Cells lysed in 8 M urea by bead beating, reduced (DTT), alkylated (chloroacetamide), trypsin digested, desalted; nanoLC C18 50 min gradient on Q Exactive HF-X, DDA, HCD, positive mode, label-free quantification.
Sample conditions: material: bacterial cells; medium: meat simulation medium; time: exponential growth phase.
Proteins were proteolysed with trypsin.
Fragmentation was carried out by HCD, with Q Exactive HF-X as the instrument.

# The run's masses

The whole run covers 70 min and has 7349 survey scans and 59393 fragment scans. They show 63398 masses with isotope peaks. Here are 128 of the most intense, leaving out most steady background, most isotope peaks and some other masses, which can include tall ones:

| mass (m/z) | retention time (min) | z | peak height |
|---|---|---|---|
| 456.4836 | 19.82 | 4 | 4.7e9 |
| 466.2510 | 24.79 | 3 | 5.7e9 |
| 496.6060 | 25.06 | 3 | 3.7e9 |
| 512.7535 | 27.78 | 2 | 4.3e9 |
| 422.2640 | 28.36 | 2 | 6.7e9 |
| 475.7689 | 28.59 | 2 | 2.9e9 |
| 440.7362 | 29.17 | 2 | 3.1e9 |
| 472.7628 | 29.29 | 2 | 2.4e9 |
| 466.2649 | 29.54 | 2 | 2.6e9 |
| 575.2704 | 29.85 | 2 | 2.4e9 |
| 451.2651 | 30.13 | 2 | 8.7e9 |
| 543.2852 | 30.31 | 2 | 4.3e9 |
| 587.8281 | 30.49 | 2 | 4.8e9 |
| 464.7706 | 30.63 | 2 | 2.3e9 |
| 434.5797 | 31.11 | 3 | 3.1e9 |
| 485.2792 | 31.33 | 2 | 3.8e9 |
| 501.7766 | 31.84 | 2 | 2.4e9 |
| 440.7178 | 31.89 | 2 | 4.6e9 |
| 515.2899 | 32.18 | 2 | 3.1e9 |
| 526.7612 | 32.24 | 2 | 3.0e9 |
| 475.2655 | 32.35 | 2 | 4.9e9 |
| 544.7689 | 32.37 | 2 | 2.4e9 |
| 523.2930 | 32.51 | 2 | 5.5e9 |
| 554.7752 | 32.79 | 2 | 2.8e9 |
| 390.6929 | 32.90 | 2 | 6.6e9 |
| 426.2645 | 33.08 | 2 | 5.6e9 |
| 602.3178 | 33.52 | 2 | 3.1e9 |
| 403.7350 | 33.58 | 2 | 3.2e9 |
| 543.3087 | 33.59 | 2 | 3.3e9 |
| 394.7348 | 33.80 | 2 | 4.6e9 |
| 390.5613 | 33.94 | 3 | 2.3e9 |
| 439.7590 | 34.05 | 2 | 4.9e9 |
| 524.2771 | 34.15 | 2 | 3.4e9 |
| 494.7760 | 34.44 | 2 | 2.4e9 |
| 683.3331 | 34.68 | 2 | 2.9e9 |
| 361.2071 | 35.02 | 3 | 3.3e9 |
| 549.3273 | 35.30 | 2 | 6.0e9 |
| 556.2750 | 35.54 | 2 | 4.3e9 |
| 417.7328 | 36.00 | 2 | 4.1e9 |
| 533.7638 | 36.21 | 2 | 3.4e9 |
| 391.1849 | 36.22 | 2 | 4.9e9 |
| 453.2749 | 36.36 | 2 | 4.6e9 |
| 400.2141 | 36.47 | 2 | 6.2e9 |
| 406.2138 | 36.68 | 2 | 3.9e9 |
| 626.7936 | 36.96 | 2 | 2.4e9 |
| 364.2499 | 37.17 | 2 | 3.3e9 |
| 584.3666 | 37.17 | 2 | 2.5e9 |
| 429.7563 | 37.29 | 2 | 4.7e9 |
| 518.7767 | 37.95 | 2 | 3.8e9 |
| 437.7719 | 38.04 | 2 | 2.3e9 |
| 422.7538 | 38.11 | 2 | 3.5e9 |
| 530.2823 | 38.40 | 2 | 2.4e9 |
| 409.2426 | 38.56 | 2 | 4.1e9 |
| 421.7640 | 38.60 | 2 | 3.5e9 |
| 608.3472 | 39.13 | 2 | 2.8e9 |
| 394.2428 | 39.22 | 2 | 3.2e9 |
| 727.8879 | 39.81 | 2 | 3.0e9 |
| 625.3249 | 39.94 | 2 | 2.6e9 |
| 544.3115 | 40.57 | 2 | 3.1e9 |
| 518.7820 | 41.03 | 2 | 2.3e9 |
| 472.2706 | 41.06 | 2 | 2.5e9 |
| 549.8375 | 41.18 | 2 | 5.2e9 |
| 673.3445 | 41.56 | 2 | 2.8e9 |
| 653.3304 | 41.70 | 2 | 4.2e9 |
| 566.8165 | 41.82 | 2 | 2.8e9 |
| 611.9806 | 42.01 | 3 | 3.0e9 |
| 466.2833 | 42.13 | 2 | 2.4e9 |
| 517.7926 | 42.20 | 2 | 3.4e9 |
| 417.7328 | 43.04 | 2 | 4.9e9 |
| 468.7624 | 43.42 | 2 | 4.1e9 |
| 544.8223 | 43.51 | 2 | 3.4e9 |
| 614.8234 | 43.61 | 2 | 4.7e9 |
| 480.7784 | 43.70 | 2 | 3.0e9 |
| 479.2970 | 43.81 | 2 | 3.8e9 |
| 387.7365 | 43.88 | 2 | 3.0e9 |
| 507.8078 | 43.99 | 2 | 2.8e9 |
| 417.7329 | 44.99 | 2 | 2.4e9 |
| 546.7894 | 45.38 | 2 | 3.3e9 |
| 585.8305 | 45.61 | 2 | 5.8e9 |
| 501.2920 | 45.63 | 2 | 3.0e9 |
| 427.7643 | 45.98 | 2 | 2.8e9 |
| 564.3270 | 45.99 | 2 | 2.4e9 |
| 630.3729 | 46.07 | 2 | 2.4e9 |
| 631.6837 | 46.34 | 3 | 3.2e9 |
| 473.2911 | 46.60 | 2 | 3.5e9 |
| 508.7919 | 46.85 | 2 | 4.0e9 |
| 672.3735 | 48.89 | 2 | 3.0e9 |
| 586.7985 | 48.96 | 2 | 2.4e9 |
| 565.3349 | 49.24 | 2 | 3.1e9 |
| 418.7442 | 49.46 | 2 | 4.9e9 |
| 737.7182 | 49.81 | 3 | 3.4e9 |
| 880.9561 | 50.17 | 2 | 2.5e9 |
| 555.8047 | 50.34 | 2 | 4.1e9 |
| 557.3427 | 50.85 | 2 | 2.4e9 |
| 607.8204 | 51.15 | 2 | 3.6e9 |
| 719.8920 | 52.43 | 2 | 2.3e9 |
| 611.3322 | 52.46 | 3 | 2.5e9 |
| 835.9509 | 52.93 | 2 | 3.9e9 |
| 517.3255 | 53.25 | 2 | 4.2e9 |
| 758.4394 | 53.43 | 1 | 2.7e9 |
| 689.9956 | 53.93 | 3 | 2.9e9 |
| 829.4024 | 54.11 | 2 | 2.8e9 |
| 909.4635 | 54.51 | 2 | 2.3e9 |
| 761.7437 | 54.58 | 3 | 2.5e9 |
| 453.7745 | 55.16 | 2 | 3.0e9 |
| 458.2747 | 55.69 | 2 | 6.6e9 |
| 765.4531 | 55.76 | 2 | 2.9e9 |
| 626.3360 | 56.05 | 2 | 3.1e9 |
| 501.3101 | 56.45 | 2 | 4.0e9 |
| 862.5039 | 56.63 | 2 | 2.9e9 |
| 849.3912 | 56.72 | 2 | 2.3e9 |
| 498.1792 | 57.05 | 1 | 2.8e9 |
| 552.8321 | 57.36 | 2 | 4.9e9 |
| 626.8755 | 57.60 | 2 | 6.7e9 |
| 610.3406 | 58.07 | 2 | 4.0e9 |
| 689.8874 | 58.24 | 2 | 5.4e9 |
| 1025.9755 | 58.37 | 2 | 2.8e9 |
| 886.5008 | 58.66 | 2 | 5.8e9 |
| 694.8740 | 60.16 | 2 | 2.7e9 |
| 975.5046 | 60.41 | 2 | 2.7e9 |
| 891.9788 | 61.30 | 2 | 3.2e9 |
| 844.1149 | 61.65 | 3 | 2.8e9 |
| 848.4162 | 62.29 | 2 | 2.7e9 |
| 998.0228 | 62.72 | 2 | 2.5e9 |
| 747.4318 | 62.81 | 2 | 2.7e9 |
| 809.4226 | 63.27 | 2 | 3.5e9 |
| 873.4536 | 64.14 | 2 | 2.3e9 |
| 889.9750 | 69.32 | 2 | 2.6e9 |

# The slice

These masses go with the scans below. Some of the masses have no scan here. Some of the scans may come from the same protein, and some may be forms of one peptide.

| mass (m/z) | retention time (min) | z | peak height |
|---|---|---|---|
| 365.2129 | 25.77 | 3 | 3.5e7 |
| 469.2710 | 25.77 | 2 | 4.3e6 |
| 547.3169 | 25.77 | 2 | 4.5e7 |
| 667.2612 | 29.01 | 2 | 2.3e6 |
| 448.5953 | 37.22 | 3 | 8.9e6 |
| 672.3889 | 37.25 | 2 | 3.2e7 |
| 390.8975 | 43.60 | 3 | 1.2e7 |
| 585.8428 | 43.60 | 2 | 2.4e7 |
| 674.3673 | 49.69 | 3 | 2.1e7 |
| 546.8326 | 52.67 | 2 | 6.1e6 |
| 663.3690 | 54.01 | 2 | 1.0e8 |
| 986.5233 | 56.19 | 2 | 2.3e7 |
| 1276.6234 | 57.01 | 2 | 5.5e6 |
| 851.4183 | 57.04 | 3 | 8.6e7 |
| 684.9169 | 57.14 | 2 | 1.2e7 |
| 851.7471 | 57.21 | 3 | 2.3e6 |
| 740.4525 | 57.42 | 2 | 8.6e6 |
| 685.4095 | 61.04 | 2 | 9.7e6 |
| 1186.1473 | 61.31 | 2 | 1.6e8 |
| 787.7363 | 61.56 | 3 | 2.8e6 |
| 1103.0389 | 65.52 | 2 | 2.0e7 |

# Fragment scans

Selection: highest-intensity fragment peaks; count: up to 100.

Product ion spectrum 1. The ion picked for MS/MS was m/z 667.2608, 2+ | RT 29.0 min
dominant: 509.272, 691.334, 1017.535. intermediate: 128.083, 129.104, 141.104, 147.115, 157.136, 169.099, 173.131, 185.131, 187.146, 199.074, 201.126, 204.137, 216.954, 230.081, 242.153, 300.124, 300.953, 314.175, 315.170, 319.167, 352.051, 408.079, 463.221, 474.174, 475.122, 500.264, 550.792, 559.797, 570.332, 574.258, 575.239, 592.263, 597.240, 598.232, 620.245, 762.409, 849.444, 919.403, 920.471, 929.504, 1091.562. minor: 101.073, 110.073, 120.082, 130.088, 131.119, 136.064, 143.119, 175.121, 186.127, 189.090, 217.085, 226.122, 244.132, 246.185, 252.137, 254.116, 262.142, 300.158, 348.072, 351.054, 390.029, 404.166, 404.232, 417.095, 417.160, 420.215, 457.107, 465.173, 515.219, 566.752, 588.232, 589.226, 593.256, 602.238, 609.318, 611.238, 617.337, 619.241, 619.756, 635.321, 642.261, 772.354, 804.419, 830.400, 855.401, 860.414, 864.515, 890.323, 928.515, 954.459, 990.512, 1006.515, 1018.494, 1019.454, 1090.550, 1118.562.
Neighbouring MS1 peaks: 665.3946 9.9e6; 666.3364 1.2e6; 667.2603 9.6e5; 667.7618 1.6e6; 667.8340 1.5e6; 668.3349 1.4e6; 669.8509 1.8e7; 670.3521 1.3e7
Ion assignments: none made
Putative peptide: no peptide assigned

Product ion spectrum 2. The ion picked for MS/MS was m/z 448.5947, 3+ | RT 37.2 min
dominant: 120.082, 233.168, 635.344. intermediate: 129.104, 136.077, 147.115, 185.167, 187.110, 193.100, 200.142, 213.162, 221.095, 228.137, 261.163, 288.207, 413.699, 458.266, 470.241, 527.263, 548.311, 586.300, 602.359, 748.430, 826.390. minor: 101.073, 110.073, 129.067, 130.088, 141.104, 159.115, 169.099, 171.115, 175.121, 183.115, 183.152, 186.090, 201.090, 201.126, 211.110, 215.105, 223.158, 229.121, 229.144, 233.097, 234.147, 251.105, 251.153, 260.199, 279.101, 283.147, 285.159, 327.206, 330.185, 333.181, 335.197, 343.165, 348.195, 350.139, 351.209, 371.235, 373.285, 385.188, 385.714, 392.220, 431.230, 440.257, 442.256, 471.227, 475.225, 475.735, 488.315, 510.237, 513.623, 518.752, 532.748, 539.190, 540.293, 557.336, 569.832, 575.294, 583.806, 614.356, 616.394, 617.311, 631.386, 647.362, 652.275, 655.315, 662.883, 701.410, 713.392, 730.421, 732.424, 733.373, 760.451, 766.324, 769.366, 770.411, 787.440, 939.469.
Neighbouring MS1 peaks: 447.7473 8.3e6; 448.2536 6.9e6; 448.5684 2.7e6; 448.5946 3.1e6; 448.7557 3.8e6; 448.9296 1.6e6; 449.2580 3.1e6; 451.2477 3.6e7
Ion assignments: immonium Q at 101.073 | y1-18 at 129.104 | y1-17 at 130.088 | y1 at 147.115 | y2 at 260.199 | b3 at 371.235 | y3 at 373.285 | y7-17(2+) at 385.714 | b4-18 at 440.257 | b4 at 458.266 | y4 at 488.315 | b5 at 557.336 | y5 at 602.359 | b6 at 614.356 | y6-17 at 713.392 | y6 at 730.421 | y7-17 at 770.411 | y7 at 787.440
Putative peptide: KLESVGQNDLIK (0.90)
Protein: Two-component system regulator (C122C_1500, A0ABM9V6X1)
Likely also present: FLSVGGTSK, 2+, precursor 448.25. Ions: y2 at 234.147 | b2 at 261.163 | y3 at 335.197 | b3 at 348.195 | y4 at 392.220 | y6 at 548.311 | y7 at 635.344 | y8 at 748.430

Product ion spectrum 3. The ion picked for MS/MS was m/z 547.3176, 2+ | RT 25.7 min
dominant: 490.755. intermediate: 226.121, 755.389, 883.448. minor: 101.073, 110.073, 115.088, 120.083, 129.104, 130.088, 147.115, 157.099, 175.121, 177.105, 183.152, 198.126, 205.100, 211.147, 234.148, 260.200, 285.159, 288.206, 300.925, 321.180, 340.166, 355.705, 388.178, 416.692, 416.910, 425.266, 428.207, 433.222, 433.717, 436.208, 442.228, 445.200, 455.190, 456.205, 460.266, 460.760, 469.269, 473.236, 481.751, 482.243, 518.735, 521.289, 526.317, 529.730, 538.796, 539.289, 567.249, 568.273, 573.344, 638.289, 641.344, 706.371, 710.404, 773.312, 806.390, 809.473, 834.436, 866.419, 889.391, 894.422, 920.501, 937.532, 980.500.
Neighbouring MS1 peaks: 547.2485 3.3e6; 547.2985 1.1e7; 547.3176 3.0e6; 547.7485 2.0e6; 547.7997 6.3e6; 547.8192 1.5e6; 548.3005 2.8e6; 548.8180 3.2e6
Ion assignments: immonium Q at 101.073 | immonium H at 110.073 | a2 at 129.104 | y1-17 at 130.088 | y1 at 147.115 | b2 at 157.099 | y2 at 260.200 | b3 at 285.159 | y6(2+) at 355.705 | y8-17(2+) at 460.760 | y8(2+) at 469.269 | b5 at 521.289 | y5 at 573.344 | b7 at 706.371 | y6 at 710.404 | y7 at 809.473 | b8 at 834.436 | y8-17 at 920.501 | y8 at 937.532
Putative peptide: GVQVHGQQIK (0.99)
Protein: Two-component system regulator (C122C_1500, A0ABM9V6X1)
Likely also present: IPQNDTHIR, 2+, precursor 547.30. Ions: y1 at 175.121 | b2 at 211.147 | y2 at 288.206 | y3 at 425.266 | y4 at 526.317 | y5 at 641.344 | y6 at 755.389 | b7 at 806.390 | y7 at 883.448 | y8 at 980.500

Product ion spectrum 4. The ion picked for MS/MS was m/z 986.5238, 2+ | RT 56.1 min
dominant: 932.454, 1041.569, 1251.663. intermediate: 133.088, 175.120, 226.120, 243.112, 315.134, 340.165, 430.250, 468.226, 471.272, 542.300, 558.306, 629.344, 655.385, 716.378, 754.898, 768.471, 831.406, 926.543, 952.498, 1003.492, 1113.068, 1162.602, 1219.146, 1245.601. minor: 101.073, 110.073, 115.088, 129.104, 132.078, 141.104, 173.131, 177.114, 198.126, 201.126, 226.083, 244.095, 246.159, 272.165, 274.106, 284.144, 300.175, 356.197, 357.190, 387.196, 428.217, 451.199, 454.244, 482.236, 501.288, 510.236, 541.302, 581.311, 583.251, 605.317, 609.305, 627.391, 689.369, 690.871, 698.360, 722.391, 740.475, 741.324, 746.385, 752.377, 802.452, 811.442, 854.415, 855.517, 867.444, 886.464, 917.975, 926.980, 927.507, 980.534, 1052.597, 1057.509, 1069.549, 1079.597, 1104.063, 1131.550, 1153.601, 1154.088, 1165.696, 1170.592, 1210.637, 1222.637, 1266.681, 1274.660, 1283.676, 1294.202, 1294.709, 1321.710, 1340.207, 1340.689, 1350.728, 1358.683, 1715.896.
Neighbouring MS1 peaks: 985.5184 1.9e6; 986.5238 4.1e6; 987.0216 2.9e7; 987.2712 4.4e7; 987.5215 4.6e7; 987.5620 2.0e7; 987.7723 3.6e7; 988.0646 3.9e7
Ion assignments: immonium H at 110.073 | y1-18 at 129.104 | a2 at 173.131 | b2 at 201.126 | b3 at 272.165 | y3 at 430.250 | y4 at 501.288 | y6 at 689.369 | y7 at 802.452 | y15(2+) at 886.464 | y9 at 1052.597 | b9 at 1057.509 | y10 at 1165.696 | b10 at 1170.592 | b11 at 1283.676
Putative peptide: SLAENYELHILSTAPWK (0.90)
Protein: 5'(3')-deoxyribonucleotidase (C122C_0430, A0ABM9V2N8)

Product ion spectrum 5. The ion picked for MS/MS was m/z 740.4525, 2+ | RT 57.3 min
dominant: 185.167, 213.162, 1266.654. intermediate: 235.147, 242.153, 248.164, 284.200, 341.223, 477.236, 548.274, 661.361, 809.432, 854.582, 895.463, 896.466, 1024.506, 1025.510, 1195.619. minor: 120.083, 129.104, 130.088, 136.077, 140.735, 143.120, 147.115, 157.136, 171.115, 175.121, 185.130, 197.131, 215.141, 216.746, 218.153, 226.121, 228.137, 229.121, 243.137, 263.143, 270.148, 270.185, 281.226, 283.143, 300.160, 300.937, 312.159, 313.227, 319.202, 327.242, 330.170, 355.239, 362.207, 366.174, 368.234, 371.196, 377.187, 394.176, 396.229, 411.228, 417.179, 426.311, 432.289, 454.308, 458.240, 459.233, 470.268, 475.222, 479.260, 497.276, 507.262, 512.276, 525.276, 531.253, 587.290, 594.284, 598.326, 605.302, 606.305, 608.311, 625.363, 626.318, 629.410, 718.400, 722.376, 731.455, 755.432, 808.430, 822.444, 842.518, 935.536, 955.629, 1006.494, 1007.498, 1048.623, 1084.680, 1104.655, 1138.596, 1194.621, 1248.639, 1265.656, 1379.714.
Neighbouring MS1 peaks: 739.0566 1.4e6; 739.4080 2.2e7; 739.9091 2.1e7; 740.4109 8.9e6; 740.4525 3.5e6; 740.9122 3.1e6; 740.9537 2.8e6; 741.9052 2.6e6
Ion assignments: y1-18 at 129.104 | y1-17 at 130.088 | y1 at 147.115 | y2 at 218.153 | b2 at 226.121 | b3 at 283.143 | y3 at 319.202 | a4 at 368.234 | b4 at 396.229 | y4 at 432.289 | a5 at 497.276 | b5-18 at 507.262 | b5 at 525.276 | a6 at 598.326 | b6-18 at 608.311 | b6 at 626.318 | prec-18(2+) at 731.455 | b8 at 822.444 | y8 at 854.582 | b9 at 935.536 | y9 at 955.629 | b10 at 1048.623 | y10 at 1084.680
Putative peptide: KN[Ammonia-loss]GIETPVLILTAK (0.35)
Protein: Two-component system regulator (C122C_1500, A0ABM9V6X1), if the peptide is right

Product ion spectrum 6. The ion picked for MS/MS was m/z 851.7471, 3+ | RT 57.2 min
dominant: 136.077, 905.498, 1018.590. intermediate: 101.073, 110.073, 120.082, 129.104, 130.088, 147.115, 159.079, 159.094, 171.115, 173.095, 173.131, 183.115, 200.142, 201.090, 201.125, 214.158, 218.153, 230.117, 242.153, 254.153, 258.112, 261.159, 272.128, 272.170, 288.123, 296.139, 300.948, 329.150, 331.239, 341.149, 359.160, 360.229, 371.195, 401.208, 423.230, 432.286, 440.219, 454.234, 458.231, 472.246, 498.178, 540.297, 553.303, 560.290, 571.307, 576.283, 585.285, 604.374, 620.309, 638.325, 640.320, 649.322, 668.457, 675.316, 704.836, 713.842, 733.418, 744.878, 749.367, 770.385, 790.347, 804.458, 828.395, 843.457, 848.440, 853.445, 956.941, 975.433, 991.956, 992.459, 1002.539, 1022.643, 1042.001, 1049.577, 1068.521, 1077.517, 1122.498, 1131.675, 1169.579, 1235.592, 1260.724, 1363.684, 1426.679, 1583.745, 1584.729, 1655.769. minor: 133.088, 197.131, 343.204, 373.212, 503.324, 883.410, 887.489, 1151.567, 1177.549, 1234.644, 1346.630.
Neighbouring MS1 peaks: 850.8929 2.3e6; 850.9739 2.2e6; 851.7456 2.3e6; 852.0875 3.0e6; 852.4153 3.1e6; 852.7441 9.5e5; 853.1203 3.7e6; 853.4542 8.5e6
Ion assignments: immonium Q at 101.073 | immonium H at 110.073 | immonium F at 120.082 | y1-18 at 129.104 | y1-17 at 130.088 | immonium Y at 136.077 | y1 at 147.115 | a2 at 173.131 | b2-18 at 183.115 | b2 at 201.125 | int AVA at 242.153 | b3-18 at 254.153 | int AEA at 272.128 | int SAE at 288.123 | int AEQ at 329.150 | int SAEA at 359.160 | int AEAV at 371.195 | a4 at 373.212 | b4 at 401.208 | y3 at 423.230 | b5-18 at 454.234 | b5 at 472.246 | b6-18 at 553.303 | y4 at 560.290 | y5 at 675.316 | y6 at 790.347 | y15-17(2+) at 883.410 | y8 at 975.433 | y17(2+) at 991.956 | y17(2+) iso1 at 992.459 | y9 at 1122.498 | y10 at 1235.592 | y11-17 at 1346.630 | y13 at 1583.745
Putative peptide: LSAEAVAEQAGYQLFGQN[Deamidated]DHFEK (0.98)
Protein: 5'(3')-deoxyribonucleotidase (C122C_0430, A0ABM9V2N8)

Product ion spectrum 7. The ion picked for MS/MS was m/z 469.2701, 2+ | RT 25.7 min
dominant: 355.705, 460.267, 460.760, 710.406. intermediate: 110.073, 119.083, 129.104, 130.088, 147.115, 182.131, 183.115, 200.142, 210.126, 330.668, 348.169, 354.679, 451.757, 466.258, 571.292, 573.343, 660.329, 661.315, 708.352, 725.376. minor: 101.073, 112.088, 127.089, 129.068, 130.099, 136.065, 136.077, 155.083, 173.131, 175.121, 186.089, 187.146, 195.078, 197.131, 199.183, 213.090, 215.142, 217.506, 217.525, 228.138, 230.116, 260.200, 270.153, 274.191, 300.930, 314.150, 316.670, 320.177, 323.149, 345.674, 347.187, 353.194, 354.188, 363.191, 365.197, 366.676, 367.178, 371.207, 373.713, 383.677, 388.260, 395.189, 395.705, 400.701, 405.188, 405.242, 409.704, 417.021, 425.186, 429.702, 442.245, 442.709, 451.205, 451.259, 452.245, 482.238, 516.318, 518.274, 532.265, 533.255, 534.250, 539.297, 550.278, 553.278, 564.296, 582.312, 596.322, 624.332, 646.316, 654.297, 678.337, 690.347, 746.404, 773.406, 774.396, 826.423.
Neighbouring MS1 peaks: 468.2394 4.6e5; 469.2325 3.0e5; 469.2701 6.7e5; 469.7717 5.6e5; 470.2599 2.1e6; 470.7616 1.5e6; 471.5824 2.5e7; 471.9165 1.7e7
Against scan 3, this peptide measures about 156.09 Da lighter. The two peak together, so the shorter may have broken off the longer in the ion source. Shared peaks include scan 3's y1, y2, y5, y6 and y6(2+). Moved by the same mass: scan 3's b5 to 365.197 (b3 here), b7 to 550.278 (b5 here), b8 to 678.337 (b6 here).
Ion assignments: a1 at 101.073 | immonium H at 110.073 | y1-18 at 129.104 | y1-17 at 130.088 | y1 at 147.115 | int GQ at 186.089 | a2 at 200.142 | b2-18 at 210.126 | b2 at 228.138 | y2 at 260.200 | int GQQ at 314.150 | int HGQ at 323.149 | b6-18(2+) at 330.668 | b3-18 at 347.187 | b3-17 at 348.169 | y6(2+) at 355.705 | b3 at 365.197 | y3 at 388.260 | b4-17 at 405.188 | y7(2+) at 405.242 | prec-18(2+) at 460.267 | prec-17(2+) at 460.760 | y4 at 516.318 | b5-18 at 532.265 | b5-17 at 533.255 | b5 at 550.278 | y5 at 573.343 | b6-18 at 660.329 | b6-17 at 661.315 | b6 at 678.337 | y6 at 710.406 | b7-18 at 773.406 | b7-17 at 774.396
Putative peptide: QVHGQQIK (0.99)
Protein: Two-component system regulator (C122C_1500, A0ABM9V6X1)

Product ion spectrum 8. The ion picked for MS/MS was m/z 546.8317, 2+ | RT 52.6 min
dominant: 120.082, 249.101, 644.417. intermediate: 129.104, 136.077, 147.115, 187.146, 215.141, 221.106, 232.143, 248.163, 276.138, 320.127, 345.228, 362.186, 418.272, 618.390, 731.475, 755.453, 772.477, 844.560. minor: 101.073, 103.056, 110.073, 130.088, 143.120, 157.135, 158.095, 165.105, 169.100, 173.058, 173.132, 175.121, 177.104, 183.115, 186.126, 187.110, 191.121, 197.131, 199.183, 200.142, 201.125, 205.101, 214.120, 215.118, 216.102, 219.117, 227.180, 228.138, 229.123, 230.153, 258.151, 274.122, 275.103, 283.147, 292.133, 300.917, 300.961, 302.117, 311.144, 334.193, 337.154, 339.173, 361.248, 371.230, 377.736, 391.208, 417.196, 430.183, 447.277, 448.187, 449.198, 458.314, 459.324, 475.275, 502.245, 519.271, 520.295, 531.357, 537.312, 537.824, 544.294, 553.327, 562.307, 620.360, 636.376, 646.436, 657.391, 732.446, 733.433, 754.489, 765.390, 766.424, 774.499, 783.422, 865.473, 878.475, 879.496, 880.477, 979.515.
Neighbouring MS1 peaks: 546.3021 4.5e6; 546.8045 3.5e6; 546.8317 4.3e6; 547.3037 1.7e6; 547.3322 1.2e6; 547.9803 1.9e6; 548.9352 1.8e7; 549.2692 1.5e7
Ion assignments: immonium Q at 101.073 | immonium H at 110.073 | y1-18 at 129.104 | y1-17 at 130.088 | y1 at 147.115 | a2 at 221.106 | y2-18 at 230.153 | y2 at 248.163 | b2 at 249.101 | a3 at 334.193 | y3 at 361.248 | b3 at 362.186 | int LSLG at 371.230 | y4 at 418.272 | a4 at 447.277 | b4 at 475.275 | y5 at 531.357 | prec-18(2+) at 537.824 | b5-18 at 544.294 | b5 at 562.307 | y6 at 618.390 | y7 at 731.475 | y8 at 844.560
Putative peptide: [Gln->pyro-Glu]-QHLLSLGLTK (0.99)
Protein: Mini-ribonuclease 3 (mrnC, A0ABM9V9T3)
Likely also present: DGFQVSLIGR, 2+, precursor 546.30. Ions: b2 at 173.058 | y1 at 175.121 | y2 at 232.143 | b3 at 320.127 | y3 at 345.228 | b4 at 448.187 | y4 at 458.314 | y6 at 644.417 | y7 at 772.477

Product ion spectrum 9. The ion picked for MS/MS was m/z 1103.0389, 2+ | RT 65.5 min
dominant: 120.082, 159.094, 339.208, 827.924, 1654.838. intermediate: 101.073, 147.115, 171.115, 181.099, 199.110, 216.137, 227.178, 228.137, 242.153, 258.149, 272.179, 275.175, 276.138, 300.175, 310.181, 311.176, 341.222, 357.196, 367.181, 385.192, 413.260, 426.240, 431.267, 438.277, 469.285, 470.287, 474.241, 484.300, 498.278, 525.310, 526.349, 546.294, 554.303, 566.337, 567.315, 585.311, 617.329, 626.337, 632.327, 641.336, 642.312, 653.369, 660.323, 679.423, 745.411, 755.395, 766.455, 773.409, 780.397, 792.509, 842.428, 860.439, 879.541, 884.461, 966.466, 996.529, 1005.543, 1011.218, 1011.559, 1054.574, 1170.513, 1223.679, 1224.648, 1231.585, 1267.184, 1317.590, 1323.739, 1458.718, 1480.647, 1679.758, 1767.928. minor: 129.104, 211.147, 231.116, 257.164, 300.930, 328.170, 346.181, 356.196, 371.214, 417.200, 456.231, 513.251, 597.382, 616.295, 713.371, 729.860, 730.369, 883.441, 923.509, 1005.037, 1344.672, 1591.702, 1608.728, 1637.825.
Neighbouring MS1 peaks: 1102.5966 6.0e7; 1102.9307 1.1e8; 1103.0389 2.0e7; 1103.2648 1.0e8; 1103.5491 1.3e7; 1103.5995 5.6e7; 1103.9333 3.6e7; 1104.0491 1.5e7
Ion assignments: immonium Q at 101.073 | immonium F at 120.082 | y1-18 at 129.104 | y1 at 147.115 | immonium W at 159.094 | b2 at 227.178 | y2 at 310.181 | int WLA at 371.214 | b3 at 413.260 | int LWLA at 484.300 | b4 at 526.349 | y4 at 554.303 | b5 at 597.382 | y5 at 641.336 | y7 at 883.441 | y10 at 1170.513 | y11 at 1317.590 | y12 at 1480.647 | y13-17 at 1591.702 | y13 at 1608.728 | y14 at 1679.758
Putative peptide: LLWLAQYFGDDNQSPFYK (0.90)
Protein: 5'(3')-deoxyribonucleotidase (C122C_0430, A0ABM9V2N8)

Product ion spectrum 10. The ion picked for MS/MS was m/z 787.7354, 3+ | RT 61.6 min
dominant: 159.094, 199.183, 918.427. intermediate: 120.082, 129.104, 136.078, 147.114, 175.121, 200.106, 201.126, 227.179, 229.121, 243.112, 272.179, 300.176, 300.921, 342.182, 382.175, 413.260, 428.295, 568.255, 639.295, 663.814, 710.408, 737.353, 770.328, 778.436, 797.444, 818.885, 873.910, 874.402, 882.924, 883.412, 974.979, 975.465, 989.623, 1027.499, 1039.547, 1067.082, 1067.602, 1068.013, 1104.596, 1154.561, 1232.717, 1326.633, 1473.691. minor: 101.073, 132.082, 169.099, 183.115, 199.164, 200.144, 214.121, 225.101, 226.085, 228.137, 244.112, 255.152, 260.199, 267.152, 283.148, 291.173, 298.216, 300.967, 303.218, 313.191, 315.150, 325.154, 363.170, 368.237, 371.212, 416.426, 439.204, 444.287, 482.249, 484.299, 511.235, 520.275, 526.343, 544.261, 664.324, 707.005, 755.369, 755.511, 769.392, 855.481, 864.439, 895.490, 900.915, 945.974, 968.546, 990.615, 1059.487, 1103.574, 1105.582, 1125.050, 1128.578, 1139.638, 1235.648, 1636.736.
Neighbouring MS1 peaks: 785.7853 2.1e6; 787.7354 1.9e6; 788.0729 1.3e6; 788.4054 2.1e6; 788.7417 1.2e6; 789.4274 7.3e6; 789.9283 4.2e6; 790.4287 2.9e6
Against scan 9, this peptide measures about 156.12 Da heavier. The peaks in common include scan 9's b2, b3 and b4. Shifted by that mass: scan 9's y4 to 710.408 (y5 here), y5 to 797.444 (y6 here), y7 to 1039.547 (y8 here), y10 to 1326.633 (y11 here), y11 to 1473.691 (y12 here).
Ion assignments: immonium Q at 101.073 | immonium F at 120.082 | immonium Y at 136.078 | immonium W at 159.094 | y1 at 175.121 | a2 at 199.183 | int AQ at 200.106 | b2 at 227.179 | int NQ at 243.112 | int LW-28 at 272.179 | int LW at 300.176 | y2 at 303.218 | int LAQ at 313.191 | int AQY at 363.170 | int WLA at 371.212 | b3 at 413.260 | int QYF at 439.204 | int LWLA at 484.299 | y8(2+) at 520.275 | b4 at 526.343 | y11(2+) at 663.814 | y5 at 710.408 | y12(2+) at 737.353 | y6 at 797.444 | y13(2+) at 818.885 | y14-18(2+) at 873.910 | y14-17(2+) at 874.402 | y14(2+) at 882.924 | y15(2+) at 918.427 | y16(2+) at 974.979 | y8 at 1039.547 | y17-17(2+) at 1059.487 | y17(2+) at 1068.013 | y9 at 1154.561 | y11 at 1326.633 | y12 at 1473.691 | y13 at 1636.736
Putative peptide: LLWLAQYFGDDNQSPFYKR (0.99)
Protein: 5'(3')-deoxyribonucleotidase (C122C_0430, A0ABM9V2N8)

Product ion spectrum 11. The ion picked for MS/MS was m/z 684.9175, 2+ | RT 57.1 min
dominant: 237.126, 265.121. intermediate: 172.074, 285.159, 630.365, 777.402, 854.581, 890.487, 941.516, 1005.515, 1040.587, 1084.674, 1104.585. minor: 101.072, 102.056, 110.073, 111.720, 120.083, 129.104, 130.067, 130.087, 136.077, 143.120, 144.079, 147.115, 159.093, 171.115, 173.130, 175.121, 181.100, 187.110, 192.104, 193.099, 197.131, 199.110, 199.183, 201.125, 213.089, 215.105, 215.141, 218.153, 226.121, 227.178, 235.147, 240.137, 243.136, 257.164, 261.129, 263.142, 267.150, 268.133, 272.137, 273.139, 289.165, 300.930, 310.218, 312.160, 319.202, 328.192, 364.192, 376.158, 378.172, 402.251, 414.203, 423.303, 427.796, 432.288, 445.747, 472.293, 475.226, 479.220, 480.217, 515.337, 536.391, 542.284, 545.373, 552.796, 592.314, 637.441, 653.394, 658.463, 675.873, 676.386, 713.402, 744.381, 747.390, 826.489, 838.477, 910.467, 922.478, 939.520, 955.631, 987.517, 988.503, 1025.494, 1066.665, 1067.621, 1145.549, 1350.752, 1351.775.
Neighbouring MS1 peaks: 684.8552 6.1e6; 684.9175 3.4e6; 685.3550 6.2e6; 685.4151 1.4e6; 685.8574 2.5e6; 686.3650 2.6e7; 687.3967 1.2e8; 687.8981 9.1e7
Ion assignments: immonium E at 102.056 | y1-18 at 129.104 | y1-17 at 130.087 | a2 at 144.079 | y1 at 147.115 | b2 at 172.074 | y2-17 at 201.125 | y2 at 218.153 | a3 at 257.164 | b3-18 at 267.150 | b3-17 at 268.133 | b3 at 285.159 | int PVL at 310.218 | y3 at 319.202 | b4 at 414.203 | int PVLI at 423.303 | y8(2+) at 427.796 | y4 at 432.288 | int PVLIL at 536.391 | y5 at 545.373 | int PVLILT at 637.441 | y6 at 658.463 | y8 at 854.581 | y9 at 955.631 | y10-18 at 1066.665 | y10 at 1084.674
Putative peptide: NGIETPVLILTAK (0.99)
Protein: Two-component system regulator (C122C_1500, A0ABM9V6X1)
Likely also present: TYVDLM[Oxidation]DLLNR, 2+, precursor 684.86. Ions: y1 at 175.121 | b2 at 265.121 | y2 at 289.165 | b3 at 364.192 | y3 at 402.251 | b4 at 479.220 | y4 at 515.337 | y5 at 630.365 | y6 at 777.402 | y7 at 890.487 | y8 at 1005.515 | y9 at 1104.585

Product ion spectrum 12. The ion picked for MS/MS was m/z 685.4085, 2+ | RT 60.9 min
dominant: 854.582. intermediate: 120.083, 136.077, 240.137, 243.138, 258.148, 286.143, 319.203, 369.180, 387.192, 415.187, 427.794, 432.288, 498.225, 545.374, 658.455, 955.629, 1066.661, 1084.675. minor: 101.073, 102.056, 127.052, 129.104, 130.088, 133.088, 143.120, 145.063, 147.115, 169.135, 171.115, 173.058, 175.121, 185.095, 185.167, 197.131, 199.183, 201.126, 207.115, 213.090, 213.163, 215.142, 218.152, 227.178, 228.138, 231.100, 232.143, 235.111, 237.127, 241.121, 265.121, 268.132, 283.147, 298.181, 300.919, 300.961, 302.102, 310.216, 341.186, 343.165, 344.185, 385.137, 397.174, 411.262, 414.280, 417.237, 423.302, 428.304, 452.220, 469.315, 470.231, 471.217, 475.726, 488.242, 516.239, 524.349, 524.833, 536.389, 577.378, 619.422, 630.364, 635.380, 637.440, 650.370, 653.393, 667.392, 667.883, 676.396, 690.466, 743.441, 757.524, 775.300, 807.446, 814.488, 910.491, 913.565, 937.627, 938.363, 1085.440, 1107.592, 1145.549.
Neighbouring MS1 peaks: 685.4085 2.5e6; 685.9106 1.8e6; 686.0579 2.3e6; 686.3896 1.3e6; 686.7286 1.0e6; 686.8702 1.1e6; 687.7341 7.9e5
Compared with scan 11, this peptide measures about 0.98 Da heavier. Recurring here: scan 11's y3, y4, y5, y6, y8, y8(2+), y9 and y10. Shifted by that mass: that scan's b2 to 173.058, b3 to 286.143, b4 to 415.187.
Ion assignments: immonium E at 102.056 | y1-18 at 129.104 | y1-17 at 130.088 | int GI-28 at 143.120 | a2 at 145.063 | y1 at 147.115 | int PV-28 at 169.135 | int GI at 171.115 | b2 at 173.058 | int VL-28 at 185.167 | int PV at 197.131 | int LI-28 at 199.183 | y2-17 at 201.126 | int ET-18 at 213.090 | int VL at 213.163 | int LT at 215.142 | y2 at 218.152 | int LI at 227.178 | int ET at 231.100 | int IE at 243.138 | a3 at 258.148 | b3-18 at 268.132 | b3 at 286.143 | int TPV at 298.181 | int PVL at 310.216 | y3 at 319.203 | int IET at 344.185 | a4 at 387.192 | b4-18 at 397.174 | int TPVL at 411.262 | y4-18 at 414.280 | b4 at 415.187 | int PVLI at 423.302 | y8(2+) at 427.794 | y4 at 432.288 | y9-18(2+) at 469.315 | a5 at 488.242 | b5-18 at 498.225 | b5 at 516.239 | int PVLIL at 536.389 | y5 at 545.374 | int PVLILT at 637.440 | y6 at 658.455 | y7 at 757.524 | y8 at 854.582 | y9-18 at 937.627 | y9 at 955.629 | y10-18 at 1066.661 | y10 at 1084.675
Putative peptide: N[Deamidated]GIETPVLILTAK (0.99)
Protein: Two-component system regulator (C122C_1500, A0ABM9V6X1)

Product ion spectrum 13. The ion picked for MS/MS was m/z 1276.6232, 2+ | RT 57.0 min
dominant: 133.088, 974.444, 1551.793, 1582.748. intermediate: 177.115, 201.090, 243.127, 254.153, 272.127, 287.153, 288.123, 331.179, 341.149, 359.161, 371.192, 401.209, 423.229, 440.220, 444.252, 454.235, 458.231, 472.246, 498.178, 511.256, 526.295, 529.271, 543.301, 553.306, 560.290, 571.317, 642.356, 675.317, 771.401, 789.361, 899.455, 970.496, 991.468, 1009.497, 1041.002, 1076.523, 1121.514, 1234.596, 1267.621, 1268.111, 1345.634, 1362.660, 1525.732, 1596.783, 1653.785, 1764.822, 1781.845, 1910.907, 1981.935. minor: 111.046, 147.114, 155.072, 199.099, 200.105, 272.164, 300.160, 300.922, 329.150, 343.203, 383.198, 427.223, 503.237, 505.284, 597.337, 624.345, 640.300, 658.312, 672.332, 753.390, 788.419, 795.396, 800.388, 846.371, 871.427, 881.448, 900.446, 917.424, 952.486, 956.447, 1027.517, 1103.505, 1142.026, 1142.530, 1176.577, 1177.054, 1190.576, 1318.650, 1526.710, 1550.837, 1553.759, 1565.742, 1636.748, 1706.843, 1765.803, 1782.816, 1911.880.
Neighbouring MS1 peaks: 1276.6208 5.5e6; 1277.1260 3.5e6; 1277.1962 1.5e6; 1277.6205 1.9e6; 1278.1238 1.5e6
Relative to scan 6, this peptide measures about 0.99 Da lighter. The peaks in common include scan 6's b4, b5, y1, y3, y4 and y5. Shifted by that mass: that scan's y6 to 789.361, y8 to 974.444, y9 to 1121.514, y10 to 1234.596, y13 to 1582.748.
Ion assignments: y1 at 147.114 | int QA at 200.105 | int AE at 201.090 | b3-18 at 254.153 | int AEA at 272.127 | b3 at 272.164 | int SAE at 288.123 | int EAV at 300.160 | int AEQ at 329.150 | int SAEA at 359.161 | b4-18 at 383.198 | b4 at 401.209 | y3 at 423.229 | a5 at 444.252 | b5-18 at 454.235 | b5 at 472.246 | b6-18 at 553.306 | y4 at 560.290 | b6 at 571.317 | b7-18 at 624.345 | b7 at 642.356 | y5 at 675.317 | b8-18 at 753.390 | b8 at 771.401 | y6 at 789.361 | b9-18 at 881.448 | b9 at 899.455 | y7 at 917.424 | b10-18 at 952.486 | b10 at 970.496 | y8 at 974.444 | y17(2+) at 991.468 | b11 at 1027.517 | y18(2+) at 1041.002 | y19(2+) at 1076.523 | y9-18 at 1103.505 | y9 at 1121.514 | b12 at 1190.576 | y10 at 1234.596 | prec-18(2+) at 1267.621 | prec-17(2+) at 1268.111 | b13 at 1318.650 | y11-17 at 1345.634 | y11 at 1362.660 | y12 at 1525.732 | y13 at 1582.748 | y14-17 at 1636.748 | y14 at 1653.785 | y15-17 at 1764.822 | y15 at 1781.845 | y16 at 1910.907 | y17 at 1981.935
Putative peptide: LSAEAVAEQAGYQLFGQNDHFEK (0.98)
Protein: 5'(3')-deoxyribonucleotidase (C122C_0430, A0ABM9V2N8)

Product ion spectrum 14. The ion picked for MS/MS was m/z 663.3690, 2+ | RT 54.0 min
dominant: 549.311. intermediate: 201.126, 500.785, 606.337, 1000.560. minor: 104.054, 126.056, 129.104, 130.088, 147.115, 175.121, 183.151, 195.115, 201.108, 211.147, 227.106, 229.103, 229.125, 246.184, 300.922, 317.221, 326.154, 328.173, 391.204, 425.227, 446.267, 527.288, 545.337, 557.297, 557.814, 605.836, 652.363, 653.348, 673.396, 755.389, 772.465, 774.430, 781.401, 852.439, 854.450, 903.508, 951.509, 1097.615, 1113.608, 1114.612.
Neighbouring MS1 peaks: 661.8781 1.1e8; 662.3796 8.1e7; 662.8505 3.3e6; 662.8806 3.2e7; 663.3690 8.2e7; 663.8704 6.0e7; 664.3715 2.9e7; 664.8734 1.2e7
Ion assignments: immonium M at 104.054 | y1-18 at 129.104 | y1-17 at 130.088 | y1 at 147.115 | int LP-28 at 183.151 | int PP at 195.115 | int PM-28 at 201.108 | a2 at 201.126 | int LP at 211.147 | int PM at 229.103 | y2 at 246.184 | y3 at 317.221 | int PMV at 328.173 | int PPMV at 425.227 | y4 at 446.267 | y10(2+) at 500.785 | y5 at 545.337 | y11(2+) at 549.311 | y7 at 673.396 | y8 at 772.465 | b8 at 781.401 | y9 at 903.508 | y10 at 1000.560 | y11 at 1097.615
Putative peptide: DLPPMVGAVEAVK (0.99)
Protein: 5'(3')-deoxyribonucleotidase (C122C_0430, A0ABM9V2N8)

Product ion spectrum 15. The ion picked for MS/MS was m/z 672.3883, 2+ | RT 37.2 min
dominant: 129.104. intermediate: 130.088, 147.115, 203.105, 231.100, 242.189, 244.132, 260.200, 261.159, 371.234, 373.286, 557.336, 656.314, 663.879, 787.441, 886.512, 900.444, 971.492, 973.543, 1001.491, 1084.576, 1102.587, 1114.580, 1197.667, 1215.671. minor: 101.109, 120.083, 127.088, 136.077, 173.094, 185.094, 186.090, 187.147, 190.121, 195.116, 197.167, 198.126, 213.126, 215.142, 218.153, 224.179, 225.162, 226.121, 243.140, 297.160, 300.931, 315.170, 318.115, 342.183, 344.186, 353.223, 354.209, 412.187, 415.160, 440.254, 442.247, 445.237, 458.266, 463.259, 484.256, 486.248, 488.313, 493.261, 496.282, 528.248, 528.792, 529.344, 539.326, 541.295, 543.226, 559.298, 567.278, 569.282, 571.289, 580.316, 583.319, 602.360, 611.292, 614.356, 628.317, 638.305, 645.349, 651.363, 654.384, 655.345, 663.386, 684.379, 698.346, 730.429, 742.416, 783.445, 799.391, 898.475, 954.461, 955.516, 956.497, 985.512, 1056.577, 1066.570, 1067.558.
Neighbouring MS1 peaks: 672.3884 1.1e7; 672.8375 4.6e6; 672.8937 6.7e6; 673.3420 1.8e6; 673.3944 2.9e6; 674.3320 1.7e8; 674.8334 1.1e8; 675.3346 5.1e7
The same neutral mass as scan 2, in a different charge state and at about the same time. The peaks in common include that scan's b5, b6, y1, y2, y3, y4, y5 and y7.
Ion assignments: a1 at 101.109 | y1-18 at 129.104 | y1-17 at 130.088 | y1 at 147.115 | int GQ at 186.090 | b2-18 at 224.179 | b2-17 at 225.162 | int SVG-18 at 226.121 | b2 at 242.189 | int SVG at 244.132 | y2 at 260.200 | b3-18 at 353.223 | b3-17 at 354.209 | b3 at 371.234 | y3 at 373.286 | int GQND at 415.160 | b4-18 at 440.254 | b4 at 458.266 | b9(2+) at 486.248 | y4 at 488.313 | a5 at 529.344 | b5-18 at 539.326 | b5 at 557.336 | y5 at 602.360 | b6 at 614.356 | prec-18(2+) at 663.386 | prec-17(2+) at 663.879 | b7 at 742.416 | y7 at 787.441 | y8 at 886.512 | b9-17 at 954.461 | b9 at 971.492 | y9 at 973.543 | a10 at 1056.577 | b10-18 at 1066.570 | b10-17 at 1067.558 | b10 at 1084.576 | y10 at 1102.587 | b11 at 1197.667 | y11 at 1215.671
Putative peptide: KLESVGQNDLIK (0.99)
Protein: Two-component system regulator (C122C_1500, A0ABM9V6X1)

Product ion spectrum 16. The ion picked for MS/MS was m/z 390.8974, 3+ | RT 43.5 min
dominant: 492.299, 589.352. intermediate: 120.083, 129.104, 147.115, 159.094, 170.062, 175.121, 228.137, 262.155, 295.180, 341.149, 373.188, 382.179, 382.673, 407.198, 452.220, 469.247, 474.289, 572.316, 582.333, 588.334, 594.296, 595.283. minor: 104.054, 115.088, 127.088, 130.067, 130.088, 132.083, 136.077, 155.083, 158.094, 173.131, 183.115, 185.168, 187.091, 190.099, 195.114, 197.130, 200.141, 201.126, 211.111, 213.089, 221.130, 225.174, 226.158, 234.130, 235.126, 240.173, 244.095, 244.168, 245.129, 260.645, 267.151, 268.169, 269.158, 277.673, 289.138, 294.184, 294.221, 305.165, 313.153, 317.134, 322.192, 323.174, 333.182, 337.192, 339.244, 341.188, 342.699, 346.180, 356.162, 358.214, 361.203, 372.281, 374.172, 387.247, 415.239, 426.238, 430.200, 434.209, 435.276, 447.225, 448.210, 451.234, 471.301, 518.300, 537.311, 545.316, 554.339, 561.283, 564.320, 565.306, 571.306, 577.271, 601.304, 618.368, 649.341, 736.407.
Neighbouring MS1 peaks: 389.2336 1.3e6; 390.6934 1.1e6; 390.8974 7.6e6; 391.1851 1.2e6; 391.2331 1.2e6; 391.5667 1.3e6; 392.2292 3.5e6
Ion assignments: immonium F at 120.083 | int PG-28 at 127.088 | int PG at 155.083 | y1-17 at 158.094 | y1 at 175.121 | int PD at 213.089 | b2 at 226.158 | b4(2+) at 235.126 | int DQ at 244.095 | int IPG at 268.169 | y5(2+) at 295.180 | y2-17 at 305.165 | y2 at 322.192 | b3-18 at 323.174 | int PDQ at 341.149 | b3 at 341.188 | int PGIF at 415.239 | y3 at 435.276 | b4-18 at 451.234 | b4-17 at 452.220 | b4 at 469.247 | y4-18 at 474.289 | y4 at 492.299 | a5 at 554.339 | b5-18 at 564.320 | b5-17 at 565.306 | b5 at 582.333 | y5 at 589.352 | b7 at 736.407
Putative peptide: KPDQIPGIFR (0.99)
Protein: 5'(3')-deoxyribonucleotidase (C122C_0430, A0ABM9V2N8)

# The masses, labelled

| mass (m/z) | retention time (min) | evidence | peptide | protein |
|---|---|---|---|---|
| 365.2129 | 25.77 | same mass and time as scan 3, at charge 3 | GVQVHGQQIK | Two-component system regulator (A0ABM9V6X1) |
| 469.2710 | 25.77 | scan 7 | QVHGQQIK | Two-component system regulator (A0ABM9V6X1) |
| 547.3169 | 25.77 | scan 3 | GVQVHGQQIK | Two-component system regulator (A0ABM9V6X1) |
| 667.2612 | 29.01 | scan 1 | not assigned | - |
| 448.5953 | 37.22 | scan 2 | KLESVGQNDLIK | Two-component system regulator (A0ABM9V6X1) |
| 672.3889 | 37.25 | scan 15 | KLESVGQNDLIK | Two-component system regulator (A0ABM9V6X1) |
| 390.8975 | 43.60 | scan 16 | KPDQIPGIFR | 5'(3')-deoxyribonucleotidase (A0ABM9V2N8) |
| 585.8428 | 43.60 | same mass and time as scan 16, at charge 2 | KPDQIPGIFR | 5'(3')-deoxyribonucleotidase (A0ABM9V2N8) |
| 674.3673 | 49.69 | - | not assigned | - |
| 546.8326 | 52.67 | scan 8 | [Gln->pyro-Glu]-QHLLSLGLTK | mrnC |
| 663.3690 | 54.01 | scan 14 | DLPPMVGAVEAVK | 5'(3')-deoxyribonucleotidase (A0ABM9V2N8) |
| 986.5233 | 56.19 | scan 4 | SLAENYELHILSTAPWK | 5'(3')-deoxyribonucleotidase (A0ABM9V2N8) |
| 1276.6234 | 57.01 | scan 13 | LSAEAVAEQAGYQLFGQNDHFEK | 5'(3')-deoxyribonucleotidase (A0ABM9V2N8) |
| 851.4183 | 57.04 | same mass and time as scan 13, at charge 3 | LSAEAVAEQAGYQLFGQNDHFEK | 5'(3')-deoxyribonucleotidase (A0ABM9V2N8) |
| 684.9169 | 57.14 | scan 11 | NGIETPVLILTAK | Two-component system regulator (A0ABM9V6X1) |
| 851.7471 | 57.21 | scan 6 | LSAEAVAEQAGYQLFGQN[Deamidated]DHFEK | 5'(3')-deoxyribonucleotidase (A0ABM9V2N8) |
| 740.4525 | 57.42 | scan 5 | KN[Ammonia-loss]GIETPVLILTAK (only a guess) | Two-component system regulator (A0ABM9V6X1), if the peptide is right |
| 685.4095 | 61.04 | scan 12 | N[Deamidated]GIETPVLILTAK | Two-component system regulator (A0ABM9V6X1) |
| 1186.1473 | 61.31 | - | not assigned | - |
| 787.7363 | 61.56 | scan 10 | LLWLAQYFGDDNQSPFYKR | 5'(3')-deoxyribonucleotidase (A0ABM9V2N8) |
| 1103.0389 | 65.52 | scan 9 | LLWLAQYFGDDNQSPFYK | 5'(3')-deoxyribonucleotidase (A0ABM9V2N8) |

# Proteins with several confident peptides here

- Scans 2, 3, 7, 11, 12 and 15: 4 peptides of Two-component system regulator (C122C_1500, A0ABM9V6X1). These scans cover residues 72-84, 144-153 and 204-215 of its 229 residues. Scan 5 may belong here too.
- Scans 4, 6, 9, 10, 13, 14 and 16: 6 peptides of 5'(3')-deoxyribonucleotidase (C122C_0430, A0ABM9V2N8). These scans cover residues 34-73, 82-100 and 172-194 of its 198 residues.